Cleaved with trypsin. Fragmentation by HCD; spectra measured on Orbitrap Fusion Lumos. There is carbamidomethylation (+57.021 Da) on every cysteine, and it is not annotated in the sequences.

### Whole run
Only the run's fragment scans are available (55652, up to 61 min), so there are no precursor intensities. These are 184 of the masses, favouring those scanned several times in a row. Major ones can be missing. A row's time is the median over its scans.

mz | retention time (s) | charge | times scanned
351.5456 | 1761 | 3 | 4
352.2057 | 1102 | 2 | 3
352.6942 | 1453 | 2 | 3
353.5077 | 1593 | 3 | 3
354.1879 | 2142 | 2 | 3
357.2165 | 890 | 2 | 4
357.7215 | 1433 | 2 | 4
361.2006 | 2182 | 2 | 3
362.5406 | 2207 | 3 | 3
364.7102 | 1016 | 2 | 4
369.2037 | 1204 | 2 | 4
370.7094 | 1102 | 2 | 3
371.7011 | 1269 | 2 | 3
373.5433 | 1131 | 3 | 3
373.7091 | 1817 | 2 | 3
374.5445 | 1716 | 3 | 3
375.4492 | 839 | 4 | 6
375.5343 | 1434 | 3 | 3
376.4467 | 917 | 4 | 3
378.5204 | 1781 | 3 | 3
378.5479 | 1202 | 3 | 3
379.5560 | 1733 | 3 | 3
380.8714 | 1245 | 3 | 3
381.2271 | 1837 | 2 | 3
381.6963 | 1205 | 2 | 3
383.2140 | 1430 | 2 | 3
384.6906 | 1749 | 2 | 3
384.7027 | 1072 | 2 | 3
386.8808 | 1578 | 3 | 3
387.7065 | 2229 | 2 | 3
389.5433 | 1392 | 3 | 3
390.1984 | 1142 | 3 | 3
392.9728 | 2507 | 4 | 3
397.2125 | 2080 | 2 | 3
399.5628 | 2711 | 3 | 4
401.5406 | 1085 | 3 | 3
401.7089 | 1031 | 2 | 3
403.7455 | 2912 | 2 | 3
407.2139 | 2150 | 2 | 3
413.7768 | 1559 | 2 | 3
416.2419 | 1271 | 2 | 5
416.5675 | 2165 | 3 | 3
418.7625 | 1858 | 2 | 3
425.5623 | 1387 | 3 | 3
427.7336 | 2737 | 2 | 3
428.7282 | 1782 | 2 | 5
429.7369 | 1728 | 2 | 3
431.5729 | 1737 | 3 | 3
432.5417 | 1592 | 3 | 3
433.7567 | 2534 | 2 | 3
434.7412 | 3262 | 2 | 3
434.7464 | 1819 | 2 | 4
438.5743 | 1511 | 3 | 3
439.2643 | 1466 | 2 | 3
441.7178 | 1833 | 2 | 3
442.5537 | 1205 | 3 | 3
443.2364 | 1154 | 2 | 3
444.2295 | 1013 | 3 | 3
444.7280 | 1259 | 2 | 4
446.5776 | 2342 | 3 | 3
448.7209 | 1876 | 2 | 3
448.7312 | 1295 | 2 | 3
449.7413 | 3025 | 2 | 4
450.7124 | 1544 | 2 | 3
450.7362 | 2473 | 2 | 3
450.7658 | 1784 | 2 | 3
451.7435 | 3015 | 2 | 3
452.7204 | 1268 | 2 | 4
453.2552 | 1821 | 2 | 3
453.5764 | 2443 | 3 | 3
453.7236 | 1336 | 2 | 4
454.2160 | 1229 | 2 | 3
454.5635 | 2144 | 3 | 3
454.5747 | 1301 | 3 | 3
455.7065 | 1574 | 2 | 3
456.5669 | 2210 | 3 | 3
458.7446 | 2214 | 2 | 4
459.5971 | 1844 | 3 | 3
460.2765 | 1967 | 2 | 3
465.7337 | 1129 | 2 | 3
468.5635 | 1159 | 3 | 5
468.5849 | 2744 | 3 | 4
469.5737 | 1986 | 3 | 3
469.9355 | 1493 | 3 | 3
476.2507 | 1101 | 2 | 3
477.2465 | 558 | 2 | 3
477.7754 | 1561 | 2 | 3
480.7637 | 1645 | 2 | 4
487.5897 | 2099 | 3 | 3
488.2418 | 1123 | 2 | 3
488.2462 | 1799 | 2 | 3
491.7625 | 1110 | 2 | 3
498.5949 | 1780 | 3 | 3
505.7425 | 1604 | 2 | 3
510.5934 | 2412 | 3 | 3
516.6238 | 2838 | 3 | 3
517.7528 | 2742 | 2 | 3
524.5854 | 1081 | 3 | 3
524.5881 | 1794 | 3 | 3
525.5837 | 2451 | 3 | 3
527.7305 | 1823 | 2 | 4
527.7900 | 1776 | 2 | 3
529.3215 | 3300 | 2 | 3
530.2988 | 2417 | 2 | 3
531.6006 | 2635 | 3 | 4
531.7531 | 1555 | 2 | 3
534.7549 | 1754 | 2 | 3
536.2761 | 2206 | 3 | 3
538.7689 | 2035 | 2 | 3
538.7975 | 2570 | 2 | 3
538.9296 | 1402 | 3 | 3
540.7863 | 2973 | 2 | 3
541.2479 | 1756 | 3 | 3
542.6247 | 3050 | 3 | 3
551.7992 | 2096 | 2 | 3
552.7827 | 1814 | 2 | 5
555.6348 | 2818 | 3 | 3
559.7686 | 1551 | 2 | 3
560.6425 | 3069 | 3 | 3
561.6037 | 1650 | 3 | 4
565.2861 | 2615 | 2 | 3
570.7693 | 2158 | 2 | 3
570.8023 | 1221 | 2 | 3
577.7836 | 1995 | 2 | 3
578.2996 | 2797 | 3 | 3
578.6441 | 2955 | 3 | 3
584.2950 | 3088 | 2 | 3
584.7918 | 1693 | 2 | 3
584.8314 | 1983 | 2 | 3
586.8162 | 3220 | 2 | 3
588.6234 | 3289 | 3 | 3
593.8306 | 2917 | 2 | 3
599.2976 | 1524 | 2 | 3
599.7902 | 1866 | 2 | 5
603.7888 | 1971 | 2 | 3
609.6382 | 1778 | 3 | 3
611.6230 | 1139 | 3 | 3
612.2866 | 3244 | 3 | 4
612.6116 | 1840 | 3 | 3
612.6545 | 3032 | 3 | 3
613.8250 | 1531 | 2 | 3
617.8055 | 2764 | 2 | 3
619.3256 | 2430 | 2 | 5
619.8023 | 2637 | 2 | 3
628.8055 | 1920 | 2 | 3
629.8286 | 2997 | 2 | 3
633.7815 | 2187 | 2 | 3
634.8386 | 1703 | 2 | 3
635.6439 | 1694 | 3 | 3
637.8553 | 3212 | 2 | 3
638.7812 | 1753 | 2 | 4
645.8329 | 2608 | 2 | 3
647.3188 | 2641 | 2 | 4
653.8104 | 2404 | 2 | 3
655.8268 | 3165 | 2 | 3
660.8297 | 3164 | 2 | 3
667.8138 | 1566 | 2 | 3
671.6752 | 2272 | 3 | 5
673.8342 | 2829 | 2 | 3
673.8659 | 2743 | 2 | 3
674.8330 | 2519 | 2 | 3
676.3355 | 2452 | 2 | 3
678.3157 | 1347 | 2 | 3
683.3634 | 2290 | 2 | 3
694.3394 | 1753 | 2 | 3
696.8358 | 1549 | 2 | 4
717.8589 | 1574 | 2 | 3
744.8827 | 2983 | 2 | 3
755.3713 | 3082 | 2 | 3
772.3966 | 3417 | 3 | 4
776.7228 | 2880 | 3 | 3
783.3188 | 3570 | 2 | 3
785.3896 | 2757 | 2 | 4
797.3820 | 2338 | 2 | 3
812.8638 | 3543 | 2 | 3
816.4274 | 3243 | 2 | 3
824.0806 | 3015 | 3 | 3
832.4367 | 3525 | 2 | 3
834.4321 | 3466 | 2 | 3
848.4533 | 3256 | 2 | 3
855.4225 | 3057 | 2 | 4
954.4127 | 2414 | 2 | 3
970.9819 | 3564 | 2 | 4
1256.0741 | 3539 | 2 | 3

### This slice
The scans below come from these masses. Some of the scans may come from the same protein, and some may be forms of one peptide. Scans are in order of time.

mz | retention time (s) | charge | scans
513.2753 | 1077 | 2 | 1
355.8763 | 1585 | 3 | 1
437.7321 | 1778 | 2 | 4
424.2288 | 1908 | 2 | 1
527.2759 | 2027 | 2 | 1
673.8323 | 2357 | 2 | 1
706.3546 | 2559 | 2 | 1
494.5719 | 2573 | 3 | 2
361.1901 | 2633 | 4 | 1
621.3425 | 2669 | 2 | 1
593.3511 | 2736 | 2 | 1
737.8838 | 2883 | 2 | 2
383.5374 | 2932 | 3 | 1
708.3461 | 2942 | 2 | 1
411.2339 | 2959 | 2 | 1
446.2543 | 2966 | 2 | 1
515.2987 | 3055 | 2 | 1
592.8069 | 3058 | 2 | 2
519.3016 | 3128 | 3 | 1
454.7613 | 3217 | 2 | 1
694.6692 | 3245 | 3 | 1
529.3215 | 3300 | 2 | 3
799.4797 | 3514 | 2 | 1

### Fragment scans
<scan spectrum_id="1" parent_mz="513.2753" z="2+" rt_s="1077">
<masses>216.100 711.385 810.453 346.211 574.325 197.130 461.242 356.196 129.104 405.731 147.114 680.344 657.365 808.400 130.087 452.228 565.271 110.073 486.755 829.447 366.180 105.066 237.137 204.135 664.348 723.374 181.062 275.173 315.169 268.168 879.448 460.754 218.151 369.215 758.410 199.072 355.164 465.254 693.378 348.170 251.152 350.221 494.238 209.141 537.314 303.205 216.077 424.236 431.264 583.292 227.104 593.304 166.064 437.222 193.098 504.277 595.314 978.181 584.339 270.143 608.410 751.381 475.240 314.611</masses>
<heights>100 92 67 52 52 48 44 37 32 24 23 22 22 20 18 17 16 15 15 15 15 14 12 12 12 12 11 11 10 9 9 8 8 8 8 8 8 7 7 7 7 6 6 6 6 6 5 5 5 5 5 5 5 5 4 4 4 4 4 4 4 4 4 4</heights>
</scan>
Ions assigned:
- y1 +K, 147.11
- y2 +A, 218.15
- y3 +G, 275.17
- y4 +A, 346.21
- y5 +D, 461.24
- y6 +L, 574.33
- y7 +H, 711.39
- y7^2, 356.20
- y8 +V, 810.45
- y8^2, 405.73
- b2 +SQ, 216.10
- b3 +V, 315.17
- b4 +H, 452.23
- b6 +LD, 680.34
- b7 +A, 751.38
- b8 +G, 808.40
- b9 +A, 879.45
- y1-H2O, 129.10
- y1-NH3, 130.09
- y7-H2O, 693.38
- y9-H2O^2, 460.75
- b2-NH3, 199.07
- a4, 424.24
- precursor-H2O^2, 504.28
- internal-VH-CO, 209.14
- internal-VH, 237.14
- internal-HL, 251.15
- internal-VHL, 350.22
- internal-HLD, 366.18
- imm(H), 110.07
Candidate peptides:
#1 SQVHLDAGAK (secure)

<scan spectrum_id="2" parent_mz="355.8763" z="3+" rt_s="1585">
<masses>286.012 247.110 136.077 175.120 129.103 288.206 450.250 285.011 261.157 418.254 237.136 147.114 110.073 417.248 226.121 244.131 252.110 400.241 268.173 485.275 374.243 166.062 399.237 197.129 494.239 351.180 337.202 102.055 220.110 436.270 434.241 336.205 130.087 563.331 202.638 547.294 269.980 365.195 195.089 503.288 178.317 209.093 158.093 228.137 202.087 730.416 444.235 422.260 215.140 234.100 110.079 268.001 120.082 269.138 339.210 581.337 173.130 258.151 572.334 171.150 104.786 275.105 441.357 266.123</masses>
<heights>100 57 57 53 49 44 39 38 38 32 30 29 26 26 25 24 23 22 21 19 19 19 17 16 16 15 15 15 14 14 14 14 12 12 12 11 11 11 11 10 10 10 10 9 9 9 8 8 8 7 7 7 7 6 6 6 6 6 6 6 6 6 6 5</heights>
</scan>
Ions assigned:
- y1 +K, 147.11
- y2 +N, 261.16
- y3 +L, 374.24
- y4 +E, 503.29
- y6^2 +GI, 337.20
- y7 +G, 730.42
- y8^2 +H, 434.24
- b3 +VVH, 336.21
- b5 +GG, 450.25
- b6 +I, 563.33
- y1-H2O, 129.10
- y1-NH3, 130.09
- y2-NH3, 244.13
- y4-H2O, 485.28
- a2, 171.15
- internal-GGI, 228.14
- internal-HGG, 252.11
- internal-VHGG, 351.18
- internal-HGGI, 365.20
- imm(E), 102.06
- imm(H), 110.07
Candidate peptides:
#1 VVHGGIELNK (secure)

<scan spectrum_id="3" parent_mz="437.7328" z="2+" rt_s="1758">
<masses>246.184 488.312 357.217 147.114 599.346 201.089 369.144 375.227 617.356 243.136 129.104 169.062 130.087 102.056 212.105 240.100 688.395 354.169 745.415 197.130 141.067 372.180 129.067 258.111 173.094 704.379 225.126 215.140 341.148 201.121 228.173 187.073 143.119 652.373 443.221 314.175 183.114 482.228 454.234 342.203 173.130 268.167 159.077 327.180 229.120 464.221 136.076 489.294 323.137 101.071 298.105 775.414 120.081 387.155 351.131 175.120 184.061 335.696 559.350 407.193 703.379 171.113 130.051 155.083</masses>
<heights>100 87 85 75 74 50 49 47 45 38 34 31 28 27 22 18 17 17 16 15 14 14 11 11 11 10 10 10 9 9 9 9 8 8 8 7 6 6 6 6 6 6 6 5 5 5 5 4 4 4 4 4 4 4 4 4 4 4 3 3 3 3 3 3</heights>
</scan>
Ions assigned:
- y1 +K, 147.11
- y2 +V, 246.18
- y3 +E, 375.23
- y4 +I, 488.31
- y5 +E, 617.36
- y6 +A, 688.40
- y7 +G, 745.42
- b2 +EG, 187.07
- b3 +A, 258.11
- b4 +E, 387.16
- y1-H2O, 129.10
- y1-NH3, 130.09
- y2-H2O, 228.17
- y3-H2O, 357.22
- y5-H2O, 599.35
- y6-H2O^2, 335.70
- b2-H2O, 169.06
- b3-H2O, 240.10
- b4-H2O, 369.14
- b5-H2O, 482.23
- a1, 102.06
- a2, 159.08
- internal-GA-CO, 101.07
- internal-GA, 129.07
- internal-AE-CO, 173.09
- internal-AE, 201.09
- internal-EI-CO, 215.14
- internal-EI-H2O, 225.13
- internal-EV, 229.12
- internal-EI, 243.14
- internal-AEI, 314.18
- internal-IEV, 342.20
- internal-EIE-H2O, 354.17
- internal-EIE, 372.18
- internal-AEIE, 443.22
Candidate peptides:
#1 EGAEIEVK (secure)

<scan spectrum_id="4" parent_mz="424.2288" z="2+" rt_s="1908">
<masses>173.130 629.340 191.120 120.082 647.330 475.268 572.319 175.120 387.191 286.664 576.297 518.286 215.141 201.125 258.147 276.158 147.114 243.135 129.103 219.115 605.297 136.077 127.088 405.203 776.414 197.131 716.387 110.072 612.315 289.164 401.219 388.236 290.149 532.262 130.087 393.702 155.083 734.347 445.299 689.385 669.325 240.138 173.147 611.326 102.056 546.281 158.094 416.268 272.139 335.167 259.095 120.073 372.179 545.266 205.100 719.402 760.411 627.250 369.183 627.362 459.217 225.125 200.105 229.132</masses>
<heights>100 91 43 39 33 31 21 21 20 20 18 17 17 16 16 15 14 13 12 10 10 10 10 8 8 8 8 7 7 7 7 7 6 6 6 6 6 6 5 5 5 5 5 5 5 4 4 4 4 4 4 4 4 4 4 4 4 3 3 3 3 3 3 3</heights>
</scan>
Ions assigned:
- y1 +R, 175.12
- y2 +N, 289.16
- y3 +V, 388.24
- y4 +S, 475.27
- y5 +P, 572.32
- y5^2, 286.66
- y6 +G, 629.34
- y7 +F, 776.41
- b2 +AF, 219.12
- y1-NH3, 158.09
- y2-NH3, 272.14
- y4-H2O^2, 229.13
- y6-H2O, 611.33
- y6-NH3, 612.32
- a2, 191.12
- imm(F), 120.08
Candidate peptides:
#1 AFGPSVNR (secure)

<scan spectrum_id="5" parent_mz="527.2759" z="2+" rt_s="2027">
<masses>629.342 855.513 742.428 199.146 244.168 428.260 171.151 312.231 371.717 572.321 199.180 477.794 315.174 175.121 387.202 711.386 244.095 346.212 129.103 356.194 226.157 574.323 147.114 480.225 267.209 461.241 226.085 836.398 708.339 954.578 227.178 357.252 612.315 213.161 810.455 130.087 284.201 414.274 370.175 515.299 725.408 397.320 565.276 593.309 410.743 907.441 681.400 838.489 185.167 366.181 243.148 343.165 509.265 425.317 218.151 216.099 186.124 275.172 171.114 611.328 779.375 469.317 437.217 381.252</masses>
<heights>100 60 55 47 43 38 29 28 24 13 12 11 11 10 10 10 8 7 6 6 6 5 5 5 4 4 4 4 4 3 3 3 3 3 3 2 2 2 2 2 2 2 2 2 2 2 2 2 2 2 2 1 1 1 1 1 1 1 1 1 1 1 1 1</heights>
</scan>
Ions assigned:
- y1 +K, 147.11
- y2 +A, 218.15
- y3 +G, 275.17
- y4 +A, 346.21
- y5 +D, 461.24
- y6 +L, 574.32
- y7 +H, 711.39
- y7^2, 356.19
- y8 +V, 810.46
- b2 +(fo)-SQ, 244.10
- b3 +V, 343.17
- b4 +H, 480.23
- b5 +L, 593.31
- b6 +D, 708.34
- b7 +A, 779.38
- b8 +G, 836.40
- b9 +A, 907.44
- y1-H2O, 129.10
- y1-NH3, 130.09
- b2-H2O, 226.09
- a2, 216.10
Candidate peptides:
#1 (fo)-SQVHLDAGAK (outside chance)

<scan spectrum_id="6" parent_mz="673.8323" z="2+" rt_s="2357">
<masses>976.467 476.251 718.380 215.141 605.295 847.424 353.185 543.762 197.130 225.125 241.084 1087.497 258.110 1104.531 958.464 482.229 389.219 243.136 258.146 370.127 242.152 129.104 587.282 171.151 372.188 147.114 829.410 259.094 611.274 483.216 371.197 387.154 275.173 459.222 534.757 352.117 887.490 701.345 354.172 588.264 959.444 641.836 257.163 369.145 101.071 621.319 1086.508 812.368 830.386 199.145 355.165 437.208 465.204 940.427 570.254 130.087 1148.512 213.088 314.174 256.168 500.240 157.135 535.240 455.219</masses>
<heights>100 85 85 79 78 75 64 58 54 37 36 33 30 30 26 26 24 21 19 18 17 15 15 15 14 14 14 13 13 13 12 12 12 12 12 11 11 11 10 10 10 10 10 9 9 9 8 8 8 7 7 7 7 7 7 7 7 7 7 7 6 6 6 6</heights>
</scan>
Ions assigned:
- y1 +K, 147.11
- y2 +Q, 275.17
- y3 +N, 389.22
- y4 +S, 476.25
- y5 +E, 605.30
- y6 +L, 718.38
- y7 +E, 847.42
- y8 +E, 976.47
- y9 +Q, 1104.53
- b2 +EL, 243.14
- b3 +Q, 371.20
- b4 +E, 500.24
- y1-H2O, 129.10
- y1-NH3, 130.09
- y2-H2O, 257.16
- y2-NH3, 258.15
- y3-NH3, 372.19
- y4-NH3, 459.22
- y5-H2O, 587.28
- y5-NH3, 588.26
- y7-H2O, 829.41
- y8-H2O, 958.46
- y8-NH3, 959.44
- y9-H2O, 1086.51
- y9-NH3, 1087.50
- y9-H2O^2, 543.76
- b2-H2O, 225.13
- b3-H2O, 353.19
- b3-NH3, 354.17
- b4-H2O, 482.23
- b4-NH3, 483.22
- b5-H2O, 611.27
- b8-H2O, 940.43
- a2, 215.14
- internal-EE-H2O, 241.08
- internal-LQ, 242.15
- internal-QE, 258.11
- internal-EE, 259.09
- internal-QEE-H2O, 369.15
- internal-QEE, 387.15
- imm(Q), 101.07
Candidate peptides:
#1 ELQEELESNQK (secure)

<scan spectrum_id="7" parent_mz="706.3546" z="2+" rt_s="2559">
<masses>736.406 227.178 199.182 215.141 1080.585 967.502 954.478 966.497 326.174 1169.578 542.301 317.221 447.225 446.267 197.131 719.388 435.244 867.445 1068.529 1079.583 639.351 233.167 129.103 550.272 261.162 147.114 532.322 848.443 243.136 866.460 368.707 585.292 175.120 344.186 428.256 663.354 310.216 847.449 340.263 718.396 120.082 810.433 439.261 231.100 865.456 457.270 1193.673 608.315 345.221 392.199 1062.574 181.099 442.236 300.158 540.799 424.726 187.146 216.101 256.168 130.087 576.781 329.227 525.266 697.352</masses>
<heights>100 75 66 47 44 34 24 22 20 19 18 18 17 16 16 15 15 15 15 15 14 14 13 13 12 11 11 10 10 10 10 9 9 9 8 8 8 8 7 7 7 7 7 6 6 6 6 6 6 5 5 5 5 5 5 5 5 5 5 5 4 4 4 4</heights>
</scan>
Ions assigned:
- y1 +K, 147.11
- y3 +CK, 435.24
- y4 +D, 550.27
- y5 +L, 663.35
- y6 +F, 810.43
- y7 +G, 867.45
- y8 +S, 954.48
- y9 +N, 1068.53
- y10 +T, 1169.58
- y10^2, 585.29
- b2 +EI, 243.14
- b3 +T, 344.19
- y1-H2O, 129.10
- y1-NH3, 130.09
- y10-NH3^2, 576.78
- b3-H2O, 326.17
- a2, 215.14
- precursor-H2O^2, 697.35
- imm(F), 120.08
Candidate peptides:
#1 EITNSGFLDCKK (secure)

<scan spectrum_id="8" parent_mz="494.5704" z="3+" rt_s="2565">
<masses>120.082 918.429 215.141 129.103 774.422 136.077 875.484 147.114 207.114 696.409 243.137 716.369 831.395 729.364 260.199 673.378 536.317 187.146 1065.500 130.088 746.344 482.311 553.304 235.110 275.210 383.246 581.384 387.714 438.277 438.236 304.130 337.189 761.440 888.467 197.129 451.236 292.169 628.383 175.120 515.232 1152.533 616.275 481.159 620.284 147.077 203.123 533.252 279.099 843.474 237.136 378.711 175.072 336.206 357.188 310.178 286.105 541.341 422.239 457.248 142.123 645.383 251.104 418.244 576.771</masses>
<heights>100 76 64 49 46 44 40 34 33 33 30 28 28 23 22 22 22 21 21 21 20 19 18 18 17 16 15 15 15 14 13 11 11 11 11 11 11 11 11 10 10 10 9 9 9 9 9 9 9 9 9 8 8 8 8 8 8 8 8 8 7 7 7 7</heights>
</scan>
Ions assigned:
- y1 +K, 147.11
- y2 +K, 275.21
- y3 +Y, 438.28
- y4 +D, 553.30
- y5 +Y, 716.37
- y6 +D, 831.40
- y7 +S, 918.43
- y8 +F, 1065.50
- y8^2, 533.25
- y9 +S, 1152.53
- y9^2, 576.77
- y10^2 +S, 620.28
- b2 +IE, 243.14
- y1-H2O, 129.10
- y1-NH3, 130.09
- a2, 215.14
- internal-SS-CO, 147.08
- internal-SS, 175.07
- internal-SF-CO, 207.11
- internal-SF, 235.11
- internal-DY-CO, 251.10
- internal-DY, 279.10
- internal-YK, 292.17
- internal-SDYD, 481.16
- imm(F), 120.08
- imm(Y), 136.08
Candidate peptides:
#1 IESSFSDYDYKK (secure)

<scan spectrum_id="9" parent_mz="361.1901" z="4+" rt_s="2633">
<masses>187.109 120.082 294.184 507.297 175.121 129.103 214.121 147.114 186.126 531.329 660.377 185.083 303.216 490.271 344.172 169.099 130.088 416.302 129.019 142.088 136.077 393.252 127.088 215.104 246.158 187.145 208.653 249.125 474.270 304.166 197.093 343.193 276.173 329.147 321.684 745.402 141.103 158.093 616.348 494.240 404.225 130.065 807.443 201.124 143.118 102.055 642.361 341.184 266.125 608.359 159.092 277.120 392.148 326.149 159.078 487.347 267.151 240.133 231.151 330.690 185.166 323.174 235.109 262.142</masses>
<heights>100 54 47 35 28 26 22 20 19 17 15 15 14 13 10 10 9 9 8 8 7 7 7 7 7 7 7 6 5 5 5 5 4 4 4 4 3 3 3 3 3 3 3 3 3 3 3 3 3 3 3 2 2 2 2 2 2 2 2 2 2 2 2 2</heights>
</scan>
Ions assigned:
- y1 +R, 175.12
- y2 +K, 303.22
- y3 +I, 416.30
- y3^2, 208.65
- y4 +D, 531.33
- y5 +E, 660.38
- y5^2, 330.69
- y6 +F, 807.44
- y6^2, 404.23
- y1-NH3, 158.09
- y5-H2O, 642.36
- y5-H2O^2, 321.68
- b3-H2O, 341.18
- internal-FED, 392.15
- imm(E), 102.06
- imm(F), 120.08
Candidate peptides:
#1 TKEEFFEDIKR (secure)

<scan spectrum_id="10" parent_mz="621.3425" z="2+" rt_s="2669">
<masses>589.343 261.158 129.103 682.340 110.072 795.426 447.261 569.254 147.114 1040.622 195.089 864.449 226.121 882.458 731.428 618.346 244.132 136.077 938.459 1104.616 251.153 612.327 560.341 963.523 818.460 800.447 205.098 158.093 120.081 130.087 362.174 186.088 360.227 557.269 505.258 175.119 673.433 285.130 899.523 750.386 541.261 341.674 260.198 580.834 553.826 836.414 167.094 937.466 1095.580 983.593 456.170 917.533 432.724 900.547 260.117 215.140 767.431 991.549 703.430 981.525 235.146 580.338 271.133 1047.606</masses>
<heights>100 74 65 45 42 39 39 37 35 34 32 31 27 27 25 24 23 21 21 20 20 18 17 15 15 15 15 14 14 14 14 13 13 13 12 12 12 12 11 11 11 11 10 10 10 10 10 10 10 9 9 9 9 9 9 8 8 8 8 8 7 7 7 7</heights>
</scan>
Ions assigned:
- y1 +K, 147.11
- y2 +N, 261.16
- y3 +V, 360.23
- y4 +S, 447.26
- y5 +L, 560.34
- y6 +L, 673.43
- y10, 1104.62
- b2 +HG, 195.09
- b4 +M(ox)N, 456.17
- b5 +L, 569.25
- b5^2, 285.13
- b6 +L, 682.34
- b6^2, 341.67
- b7 +L, 795.43
- b8 +S, 882.46
- b9 +V, 981.53
- b10 +N, 1095.58
- y1-H2O, 129.10
- y1-NH3, 130.09
- y2-NH3, 244.13
- y9-CH4SO, 983.59
- y10-CH4SO, 1040.62
- b5-CH4SO, 505.26
- b7-CH4SO, 731.43
- b8-CH4SO, 818.46
- b8-H2O, 864.45
- b8-H2O^2, 432.72
- b9-CH4SO, 917.53
- b9-H2O, 963.52
- a2, 167.09
- a5, 541.26
- a7, 767.43
- precursor-CH4SO^2, 589.34
- imm(H), 110.07
Candidate peptides:
#1 HGM(ox)NLLLSVNK (secure)

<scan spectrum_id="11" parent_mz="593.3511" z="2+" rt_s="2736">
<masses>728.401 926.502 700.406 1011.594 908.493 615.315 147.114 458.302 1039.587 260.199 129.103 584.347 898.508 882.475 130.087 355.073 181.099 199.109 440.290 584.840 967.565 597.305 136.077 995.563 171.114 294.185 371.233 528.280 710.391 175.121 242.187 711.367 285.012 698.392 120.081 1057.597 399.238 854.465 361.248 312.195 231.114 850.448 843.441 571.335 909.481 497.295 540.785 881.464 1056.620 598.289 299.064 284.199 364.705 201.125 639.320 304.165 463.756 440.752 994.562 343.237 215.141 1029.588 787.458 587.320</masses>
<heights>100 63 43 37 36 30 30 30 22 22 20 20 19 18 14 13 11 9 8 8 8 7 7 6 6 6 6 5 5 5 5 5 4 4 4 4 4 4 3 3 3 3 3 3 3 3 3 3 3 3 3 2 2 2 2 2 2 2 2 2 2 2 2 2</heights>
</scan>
Ions assigned:
- y1 +K, 147.11
- y2 +I, 260.20
- y3 +T, 361.25
- y4 +P, 458.30
- y7 +ESI, 787.46
- y9 +IE, 1029.59
- b3 +RIE, 399.24
- b4 +E, 528.28
- b5 +S, 615.32
- b6 +I, 728.40
- b6^2, 364.71
- b8 +PT, 926.50
- b8^2, 463.76
- b9 +I, 1039.59
- y1-H2O, 129.10
- y1-NH3, 130.09
- y2-H2O, 242.19
- y3-H2O, 343.24
- y4-H2O, 440.29
- b5-H2O, 597.31
- b5-NH3, 598.29
- b6-H2O, 710.39
- b6-NH3, 711.37
- b8-H2O, 908.49
- b8-NH3, 909.48
- a5, 587.32
- a6, 700.41
- a8, 898.51
- a9, 1011.59
- precursor-H2O^2, 584.35
- precursor-NH3^2, 584.84
- internal-PT-CO, 171.11
- internal-PT-H2O, 181.10
- internal-PT, 199.11
- internal-SI, 201.13
- internal-TI, 215.14
- internal-IPT-H2O, 294.19
- internal-IPT, 312.20
Candidate peptides:
#1 RIEESIPTIK (secure)

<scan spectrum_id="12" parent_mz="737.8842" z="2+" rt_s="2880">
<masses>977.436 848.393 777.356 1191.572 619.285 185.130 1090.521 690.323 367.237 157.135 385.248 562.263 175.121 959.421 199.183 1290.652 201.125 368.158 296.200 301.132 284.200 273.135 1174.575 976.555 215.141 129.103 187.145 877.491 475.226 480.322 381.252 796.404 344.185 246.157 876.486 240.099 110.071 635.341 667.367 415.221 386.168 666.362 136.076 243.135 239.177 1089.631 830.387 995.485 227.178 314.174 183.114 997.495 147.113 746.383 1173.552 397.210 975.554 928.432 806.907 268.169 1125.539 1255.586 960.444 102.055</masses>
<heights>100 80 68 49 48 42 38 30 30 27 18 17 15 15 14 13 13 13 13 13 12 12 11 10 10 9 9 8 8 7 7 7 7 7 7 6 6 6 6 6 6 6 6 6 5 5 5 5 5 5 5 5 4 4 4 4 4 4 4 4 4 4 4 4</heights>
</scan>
Ions assigned:
- y1 +R, 175.12
- y4 +GNE, 475.23
- y5 +S, 562.26
- y6 +G, 619.29
- y7 +A, 690.32
- y8 +S, 777.36
- y9 +A, 848.39
- y10 +E, 977.44
- y11 +L, 1090.52
- y12 +T, 1191.57
- b2 +AI, 185.13
- b3 +V, 284.20
- b4 +T, 385.25
- y9-H2O, 830.39
- y10-H2O, 959.42
- y12-H2O, 1173.55
- b4-H2O, 367.24
- b5-H2O, 480.32
- a2, 157.14
- internal-VT-H2O, 183.11
- internal-TL-CO, 187.15
- internal-VT, 201.13
- internal-TL, 215.14
- internal-LE, 243.14
- internal-LEA, 314.17
- internal-TLE, 344.19
- internal-TLEA, 415.22
- imm(E), 102.06
Candidate peptides:
#1 AIVTLEASAGSGNER (secure)
Further peaks fit a co-eluting peptide: EQQIVIQSSGGLSK, 2+, precursor 737.41. Ions: y1 147.11, b3 386.17, y7 635.34, y9 876.49, y10 975.55

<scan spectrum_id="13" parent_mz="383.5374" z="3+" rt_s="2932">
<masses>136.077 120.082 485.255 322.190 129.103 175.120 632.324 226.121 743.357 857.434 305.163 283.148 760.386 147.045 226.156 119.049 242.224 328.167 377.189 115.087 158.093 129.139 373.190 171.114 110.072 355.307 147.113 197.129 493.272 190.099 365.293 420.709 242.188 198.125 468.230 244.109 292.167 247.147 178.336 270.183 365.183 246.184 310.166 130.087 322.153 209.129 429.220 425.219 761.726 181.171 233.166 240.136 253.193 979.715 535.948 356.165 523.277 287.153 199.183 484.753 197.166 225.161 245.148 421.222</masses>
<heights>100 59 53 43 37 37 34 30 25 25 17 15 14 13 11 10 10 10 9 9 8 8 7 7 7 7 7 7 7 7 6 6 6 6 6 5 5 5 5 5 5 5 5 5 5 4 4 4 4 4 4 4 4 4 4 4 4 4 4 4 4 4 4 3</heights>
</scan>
Ions assigned:
- y1 +R, 175.12
- y2 +F, 322.19
- y3 +Y, 485.26
- y4 +F, 632.32
- y5 +Q, 760.39
- y6 +P, 857.43
- y6^2, 429.22
- y7^2 +K, 493.27
- b2 +YK, 292.17
- y1-NH3, 158.09
- y2-NH3, 305.16
- y3-NH3, 468.23
- y5-NH3, 743.36
- y6-NH3^2, 420.71
- y7-NH3^2, 484.75
- internal-PQ-CO, 198.13
- internal-PQ, 226.12
- internal-KP, 226.16
- internal-PQF, 373.19
- imm(F), 120.08
- imm(Y), 136.08
Candidate peptides:
#1 YKPQFYFR (secure)

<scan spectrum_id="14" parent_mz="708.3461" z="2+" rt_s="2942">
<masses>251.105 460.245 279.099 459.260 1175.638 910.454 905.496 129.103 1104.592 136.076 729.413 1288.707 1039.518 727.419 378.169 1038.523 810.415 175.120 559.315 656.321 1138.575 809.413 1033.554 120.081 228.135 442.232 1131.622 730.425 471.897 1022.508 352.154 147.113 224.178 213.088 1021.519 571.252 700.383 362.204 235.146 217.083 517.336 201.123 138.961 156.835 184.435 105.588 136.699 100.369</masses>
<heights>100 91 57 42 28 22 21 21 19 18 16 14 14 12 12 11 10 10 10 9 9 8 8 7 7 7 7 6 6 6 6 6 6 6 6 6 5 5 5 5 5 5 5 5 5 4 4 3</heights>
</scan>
Ions assigned:
- y1 +K, 147.11
- y4 +PSQ(deam), 460.25
- y5 +V, 559.32
- y7 +SY, 809.41
- y8 +T, 910.45
- y9 +Q, 1038.52
- b2 +DY, 279.10
- b3 +V, 378.17
- y1-H2O, 129.10
- y4-H2O, 442.23
- a2, 251.11
- internal-SQ(deam), 217.08
- internal-VQ, 228.14
- internal-TSY, 352.15
- imm(Y), 136.08
- y9 isotope, 1039.52
Candidate peptides:
#1 DYVQTSYVPSQ(deam)K (probable)

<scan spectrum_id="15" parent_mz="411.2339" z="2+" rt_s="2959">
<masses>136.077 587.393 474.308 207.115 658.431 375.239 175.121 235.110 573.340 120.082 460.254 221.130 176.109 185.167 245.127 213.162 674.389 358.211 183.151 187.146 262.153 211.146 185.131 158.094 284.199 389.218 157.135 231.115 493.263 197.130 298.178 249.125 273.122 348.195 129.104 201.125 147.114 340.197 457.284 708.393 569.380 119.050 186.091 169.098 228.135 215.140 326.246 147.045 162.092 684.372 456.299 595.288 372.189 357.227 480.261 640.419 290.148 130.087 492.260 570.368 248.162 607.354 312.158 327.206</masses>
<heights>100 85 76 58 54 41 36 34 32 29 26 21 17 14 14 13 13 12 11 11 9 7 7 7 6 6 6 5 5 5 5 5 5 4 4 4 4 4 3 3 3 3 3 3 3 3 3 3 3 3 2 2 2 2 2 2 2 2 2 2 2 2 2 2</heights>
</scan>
Ions assigned:
- y1 +R, 175.12
- y2 +D, 290.15
- y3 +V, 389.22
- y4 +A, 460.25
- y5 +I, 573.34
- y6 +T, 674.39
- b2 +FT, 249.13
- y1-NH3, 158.09
- y2-NH3, 273.12
- y3-NH3, 372.19
- b2-H2O, 231.12
- a2, 221.13
- internal-IAV, 284.20
- imm(F), 120.08
Candidate peptides:
#1 FTIAVDR (secure)

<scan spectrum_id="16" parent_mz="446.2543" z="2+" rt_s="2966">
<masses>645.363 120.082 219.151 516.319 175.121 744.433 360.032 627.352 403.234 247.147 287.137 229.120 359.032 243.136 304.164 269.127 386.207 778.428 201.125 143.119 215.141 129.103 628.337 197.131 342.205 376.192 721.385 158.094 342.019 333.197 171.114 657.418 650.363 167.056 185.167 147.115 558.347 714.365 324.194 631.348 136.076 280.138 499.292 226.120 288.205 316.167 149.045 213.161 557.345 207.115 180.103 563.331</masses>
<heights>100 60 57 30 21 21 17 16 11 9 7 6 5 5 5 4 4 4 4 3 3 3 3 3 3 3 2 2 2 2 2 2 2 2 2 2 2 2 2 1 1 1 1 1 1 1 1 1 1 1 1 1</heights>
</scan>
Ions assigned:
- y1 +R, 175.12
- y2 +E, 304.16
- y3 +V, 403.23
- y4 +L, 516.32
- y5 +E, 645.36
- y6 +V, 744.43
- b2 +FV, 247.15
- b3 +E, 376.19
- y1-NH3, 158.09
- y2-NH3, 287.14
- y3-NH3, 386.21
- y4-NH3, 499.29
- y5-H2O, 627.35
- y5-NH3, 628.34
- a2, 219.15
- internal-LV-CO, 185.17
- internal-VE-CO, 201.13
- internal-LV, 213.16
- internal-EL-CO, 215.14
- internal-VE, 229.12
- internal-EL, 243.14
- internal-VEL-H2O, 324.19
- internal-VEL, 342.21
- imm(F), 120.08
Candidate peptides:
#1 FVELVER (secure)

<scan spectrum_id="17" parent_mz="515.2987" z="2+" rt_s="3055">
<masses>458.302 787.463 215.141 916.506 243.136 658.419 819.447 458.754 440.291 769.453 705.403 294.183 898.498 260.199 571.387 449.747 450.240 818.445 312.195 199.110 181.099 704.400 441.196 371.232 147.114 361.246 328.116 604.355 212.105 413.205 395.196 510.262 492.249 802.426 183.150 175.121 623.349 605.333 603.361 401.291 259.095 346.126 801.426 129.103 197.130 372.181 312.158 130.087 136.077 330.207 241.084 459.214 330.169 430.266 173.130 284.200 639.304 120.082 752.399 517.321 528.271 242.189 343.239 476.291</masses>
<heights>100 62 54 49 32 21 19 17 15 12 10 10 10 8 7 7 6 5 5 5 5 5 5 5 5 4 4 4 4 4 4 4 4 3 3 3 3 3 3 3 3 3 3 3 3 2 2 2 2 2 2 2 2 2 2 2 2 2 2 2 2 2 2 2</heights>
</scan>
Against scan 11, this peptide measures about 156.10 Da lighter. Recurring here: scan 11's y1, y2, y3, y4 and y7. Shifted by that mass: scan 11's b3 to 243.14 (b2 here), b4 to 372.18 (b3 here), b5 to 459.21 (b4 here).
Ions assigned:
- y1 +K, 147.11
- y2 +I, 260.20
- y3 +T, 361.25
- y4 +P, 458.30
- y5 +I, 571.39
- y6 +S, 658.42
- y7 +E, 787.46
- y8 +E, 916.51
- y8^2, 458.75
- b2 +IE, 243.14
- b3 +E, 372.18
- b4 +S, 459.21
- y1-H2O, 129.10
- y1-NH3, 130.09
- y2-H2O, 242.19
- y3-H2O, 343.24
- y4-H2O, 440.29
- y7-H2O, 769.45
- y8-H2O, 898.50
- y8-H2O^2, 449.75
- y8-NH3^2, 450.24
- a2, 215.14
- internal-PT-H2O, 181.10
- internal-PT, 199.11
- internal-EE-H2O, 241.08
- internal-EE, 259.10
- internal-IPT-H2O, 294.18
- internal-ESI-H2O, 312.16
- internal-IPT, 312.20
- internal-EES-H2O, 328.12
- internal-ESI, 330.17
- internal-EES, 346.13
Candidate peptides:
#1 IEESIPTIK (secure)

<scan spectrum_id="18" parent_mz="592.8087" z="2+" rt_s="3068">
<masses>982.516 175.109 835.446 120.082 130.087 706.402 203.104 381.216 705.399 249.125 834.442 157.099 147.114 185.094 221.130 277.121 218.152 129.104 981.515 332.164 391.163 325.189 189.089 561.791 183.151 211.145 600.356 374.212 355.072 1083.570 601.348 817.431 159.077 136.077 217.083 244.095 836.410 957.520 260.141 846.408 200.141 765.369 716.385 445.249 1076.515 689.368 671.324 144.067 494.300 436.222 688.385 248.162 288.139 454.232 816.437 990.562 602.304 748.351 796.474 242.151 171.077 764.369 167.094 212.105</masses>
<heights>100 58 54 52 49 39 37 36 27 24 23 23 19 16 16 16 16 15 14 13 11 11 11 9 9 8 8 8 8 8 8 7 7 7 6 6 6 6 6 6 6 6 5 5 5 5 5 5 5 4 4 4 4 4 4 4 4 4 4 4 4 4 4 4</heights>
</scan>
Ions assigned:
- y1 +K, 147.11
- y2 +A, 218.15
- y3 +Y, 381.22
- y4 +I, 494.30
- y6 +NP, 705.40
- y7 +E, 834.44
- y8 +F, 981.52
- b2 +TT, 203.10
- y1-H2O, 129.10
- y1-NH3, 130.09
- y2-H2O, 200.14
- y7-H2O, 816.44
- b2-H2O, 185.09
- b3-H2O, 332.16
- a2, 175.11
- internal-PI-CO, 183.15
- internal-PI, 211.15
- internal-NP, 212.11
- internal-TF-CO, 221.13
- internal-EN, 244.10
- internal-TF, 249.13
- internal-FE, 277.12
- internal-NPI, 325.19
- internal-PIY, 374.21
- internal-FEN, 391.16
- internal-PIYA, 445.25
- internal-ENPI, 454.23
- imm(F), 120.08
- imm(Y), 136.08
- y6 isotope, 706.40
- y7 isotope, 835.45
- y8 isotope, 982.52
Candidate peptides:
#1 TTFENPIYAK as its M+1 isotope (secure)

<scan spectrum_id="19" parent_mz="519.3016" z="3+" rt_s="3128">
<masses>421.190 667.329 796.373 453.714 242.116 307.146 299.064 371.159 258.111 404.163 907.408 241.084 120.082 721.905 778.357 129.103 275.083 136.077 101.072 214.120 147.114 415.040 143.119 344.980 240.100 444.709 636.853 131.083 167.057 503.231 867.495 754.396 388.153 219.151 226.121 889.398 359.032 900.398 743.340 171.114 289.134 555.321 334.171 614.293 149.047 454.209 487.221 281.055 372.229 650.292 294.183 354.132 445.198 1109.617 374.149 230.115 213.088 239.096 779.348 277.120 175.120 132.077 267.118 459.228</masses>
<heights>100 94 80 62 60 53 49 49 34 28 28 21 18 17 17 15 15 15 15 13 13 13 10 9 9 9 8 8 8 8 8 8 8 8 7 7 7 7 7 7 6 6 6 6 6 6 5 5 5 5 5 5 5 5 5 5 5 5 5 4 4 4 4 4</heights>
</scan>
Ions assigned:
- y1 +K, 147.11
- y9^2, 555.32
- y10^2 +Y, 636.85
- y12^2 +GL, 721.91
- b2 +IG, 171.11
- y1-H2O, 129.10
- a2, 143.12
- imm(Y), 136.08
Candidate peptides:
#1 IGLYSYDKDLLKK (probable)

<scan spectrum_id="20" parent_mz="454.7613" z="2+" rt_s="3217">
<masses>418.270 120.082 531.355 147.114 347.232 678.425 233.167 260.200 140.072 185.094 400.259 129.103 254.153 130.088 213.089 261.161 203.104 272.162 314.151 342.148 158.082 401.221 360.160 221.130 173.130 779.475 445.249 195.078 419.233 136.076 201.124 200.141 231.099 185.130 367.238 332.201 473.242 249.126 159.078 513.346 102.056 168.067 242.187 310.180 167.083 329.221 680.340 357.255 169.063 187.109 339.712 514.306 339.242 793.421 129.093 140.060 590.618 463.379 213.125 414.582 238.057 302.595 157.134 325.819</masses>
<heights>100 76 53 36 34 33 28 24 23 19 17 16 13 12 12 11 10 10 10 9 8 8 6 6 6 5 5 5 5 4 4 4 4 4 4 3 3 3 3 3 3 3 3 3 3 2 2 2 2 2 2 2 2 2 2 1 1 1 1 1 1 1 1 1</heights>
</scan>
Ions assigned:
- y1 +K, 147.11
- y2 +L, 260.20
- y3 +S, 347.23
- y4 +A, 418.27
- y5 +I, 531.36
- y6 +F, 678.43
- y6^2, 339.71
- y7 +T, 779.48
- b2 +ET, 231.10
- y1-H2O, 129.10
- y1-NH3, 130.09
- y2-H2O, 242.19
- y3-H2O, 329.22
- y4-H2O, 400.26
- y4-NH3^2, 201.12
- y5-H2O, 513.35
- b2-H2O, 213.09
- b3-H2O, 360.16
- b4-H2O, 473.24
- a1, 102.06
- a2, 203.10
- internal-IA-CO, 157.13
- internal-AS, 159.08
- internal-IA, 185.13
- internal-TF-CO, 221.13
- internal-FI-CO, 233.17
- internal-TF, 249.13
- internal-IAS-H2O, 254.15
- internal-FI, 261.16
- internal-IAS, 272.16
- internal-FIA, 332.20
- internal-FIAS, 419.23
- imm(F), 120.08
Candidate peptides:
#1 ETFIASLK (secure)

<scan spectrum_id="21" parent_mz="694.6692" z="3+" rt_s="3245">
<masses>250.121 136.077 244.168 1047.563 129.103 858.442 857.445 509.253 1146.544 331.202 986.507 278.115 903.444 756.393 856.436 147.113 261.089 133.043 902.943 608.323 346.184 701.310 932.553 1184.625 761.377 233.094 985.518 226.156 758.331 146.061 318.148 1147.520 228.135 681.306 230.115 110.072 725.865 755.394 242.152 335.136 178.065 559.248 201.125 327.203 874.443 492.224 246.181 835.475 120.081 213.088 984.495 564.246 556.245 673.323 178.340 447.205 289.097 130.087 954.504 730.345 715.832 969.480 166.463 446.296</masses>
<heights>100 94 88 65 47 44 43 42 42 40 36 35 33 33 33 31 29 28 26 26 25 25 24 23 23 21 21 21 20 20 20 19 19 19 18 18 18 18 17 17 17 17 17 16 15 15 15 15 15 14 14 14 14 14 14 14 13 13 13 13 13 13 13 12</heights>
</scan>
Ions assigned:
- y1 +K, 147.11
- y2 +P, 244.17
- y3 +S, 331.20
- y7, 835.48
- y9 +PD, 1047.56
- y10 +H, 1184.63
- y12^2 +HE, 725.87
- y13^2 +A, 761.38
- y15^2 +PE, 874.44
- y16^2 +G, 902.94
- y17^2 +Y, 984.50
- b2 +NY, 278.12
- b3 +G, 335.14
- y1-H2O, 129.10
- y1-NH3, 130.09
- y2-H2O, 226.16
- b2-NH3, 261.09
- a2, 250.12
- internal-YGP, 318.15
- internal-PEAHE, 564.25
- imm(H), 110.07
- imm(F), 120.08
- imm(Y), 136.08
- y16^2 isotope, 903.44
Candidate peptides:
#1 NYGPEAHEHPDFIMLSPK (secure)

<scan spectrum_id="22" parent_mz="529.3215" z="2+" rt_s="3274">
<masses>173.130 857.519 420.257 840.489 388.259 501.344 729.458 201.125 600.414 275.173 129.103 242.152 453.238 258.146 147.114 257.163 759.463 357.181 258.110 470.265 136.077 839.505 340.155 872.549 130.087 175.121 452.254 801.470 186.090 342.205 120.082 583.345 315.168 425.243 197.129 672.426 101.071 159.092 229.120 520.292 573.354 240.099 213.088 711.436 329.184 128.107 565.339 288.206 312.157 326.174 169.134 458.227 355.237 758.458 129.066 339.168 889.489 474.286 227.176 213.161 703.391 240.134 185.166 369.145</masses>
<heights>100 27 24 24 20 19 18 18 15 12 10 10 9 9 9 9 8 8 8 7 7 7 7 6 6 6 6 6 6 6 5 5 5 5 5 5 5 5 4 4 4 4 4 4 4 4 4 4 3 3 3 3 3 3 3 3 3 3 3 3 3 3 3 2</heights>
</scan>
Ions assigned:
- y1 +K, 147.11
- y2 +Q, 275.17
- y3 +L, 388.26
- y4 +L, 501.34
- y5 +V, 600.41
- y6 +E, 729.46
- y7 +Q, 857.52
- b2 +SI, 201.13
- b3 +Q, 329.18
- b4 +E, 458.23
- y1-H2O, 129.10
- y1-NH3, 130.09
- y2-H2O, 257.16
- y2-NH3, 258.15
- y7-H2O, 839.51
- y7-NH3, 840.49
- y7-H2O^2, 420.26
- b3-NH3, 312.16
- a2, 173.13
- internal-VL-CO, 185.17
- internal-VL, 213.16
- internal-LL, 227.18
- internal-EV, 229.12
- internal-QE-H2O, 240.10
- internal-IQ, 242.15
- internal-QE, 258.11
- internal-QEV-H2O, 339.17
- internal-EVL, 342.21
- internal-LLQ, 355.24
- internal-QEV, 357.18
- internal-IQEV, 470.27
- imm(Q), 101.07
Candidate peptides:
#1 SIQEVLLQK (secure)

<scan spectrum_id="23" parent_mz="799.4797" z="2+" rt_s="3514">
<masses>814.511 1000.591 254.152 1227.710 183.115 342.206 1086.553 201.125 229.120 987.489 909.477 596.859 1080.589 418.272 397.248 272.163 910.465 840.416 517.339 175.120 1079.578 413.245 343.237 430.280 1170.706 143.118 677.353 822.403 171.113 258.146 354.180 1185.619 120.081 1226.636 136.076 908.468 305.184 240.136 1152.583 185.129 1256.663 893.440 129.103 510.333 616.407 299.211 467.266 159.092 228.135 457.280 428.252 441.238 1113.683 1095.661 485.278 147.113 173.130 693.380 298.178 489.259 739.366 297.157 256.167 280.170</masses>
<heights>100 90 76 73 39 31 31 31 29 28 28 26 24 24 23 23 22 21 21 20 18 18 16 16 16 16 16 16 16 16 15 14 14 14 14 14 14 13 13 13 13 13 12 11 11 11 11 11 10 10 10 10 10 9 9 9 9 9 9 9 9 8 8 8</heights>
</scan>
Ions assigned:
- y1 +K, 147.11
- y3 +GT, 305.18
- y4 +I, 418.27
- y5 +V, 517.34
- y6 +V, 616.41
- y8 +PT, 814.51
- y9 +W, 1000.59
- y10 +I, 1113.68
- y11 +G, 1170.71
- y12 +G, 1227.71
- b2 +LS, 201.13
- b3 +A, 272.16
- b5 +VG, 428.25
- b6 +G, 485.28
- y1-H2O, 129.10
- y10-H2O, 1095.66
- b2-H2O, 183.12
- b3-H2O, 254.15
- b6-H2O, 467.27
- a2, 173.13
- a6, 457.28
- internal-AV-CO, 143.12
- internal-AV, 171.11
- internal-AVG, 228.14
- internal-SAV-H2O, 240.14
- internal-SAV, 258.15
- internal-PTV-H2O, 280.17
- internal-PTV, 298.18
- internal-PTVV, 397.25
- internal-PTVVI, 510.33
- imm(W), 159.09
Candidate peptides:
#1 LSAVGGIWPTVVIGTK (secure)

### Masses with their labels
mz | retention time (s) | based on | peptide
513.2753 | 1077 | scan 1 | SQVHLDAGAK
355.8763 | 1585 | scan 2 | VVHGGIELNK
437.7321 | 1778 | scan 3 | EGAEIEVK
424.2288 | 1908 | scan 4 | AFGPSVNR
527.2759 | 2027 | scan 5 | (fo)-SQVHLDAGAK (only a guess)
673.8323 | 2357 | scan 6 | ELQEELESNQK
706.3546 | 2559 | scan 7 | EITNSGFLDCKK
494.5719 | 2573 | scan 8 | IESSFSDYDYKK
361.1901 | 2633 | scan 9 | TKEEFFEDIKR
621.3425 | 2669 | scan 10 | HGM(ox)NLLLSVNK
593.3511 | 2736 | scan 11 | RIEESIPTIK
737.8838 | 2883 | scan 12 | AIVTLEASAGSGNER
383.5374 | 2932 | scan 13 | YKPQFYFR
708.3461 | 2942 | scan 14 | DYVQTSYVPSQ(deam)K
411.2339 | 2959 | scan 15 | FTIAVDR
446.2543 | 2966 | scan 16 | FVELVER
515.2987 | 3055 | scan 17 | IEESIPTIK
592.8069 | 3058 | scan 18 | TTFENPIYAK as its M+1 isotope
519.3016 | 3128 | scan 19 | IGLYSYDKDLLKK
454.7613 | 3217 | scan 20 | ETFIASLK
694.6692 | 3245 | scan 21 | NYGPEAHEHPDFIMLSPK
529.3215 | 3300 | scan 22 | SIQEVLLQK
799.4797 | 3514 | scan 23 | LSAVGGIWPTVVIGTK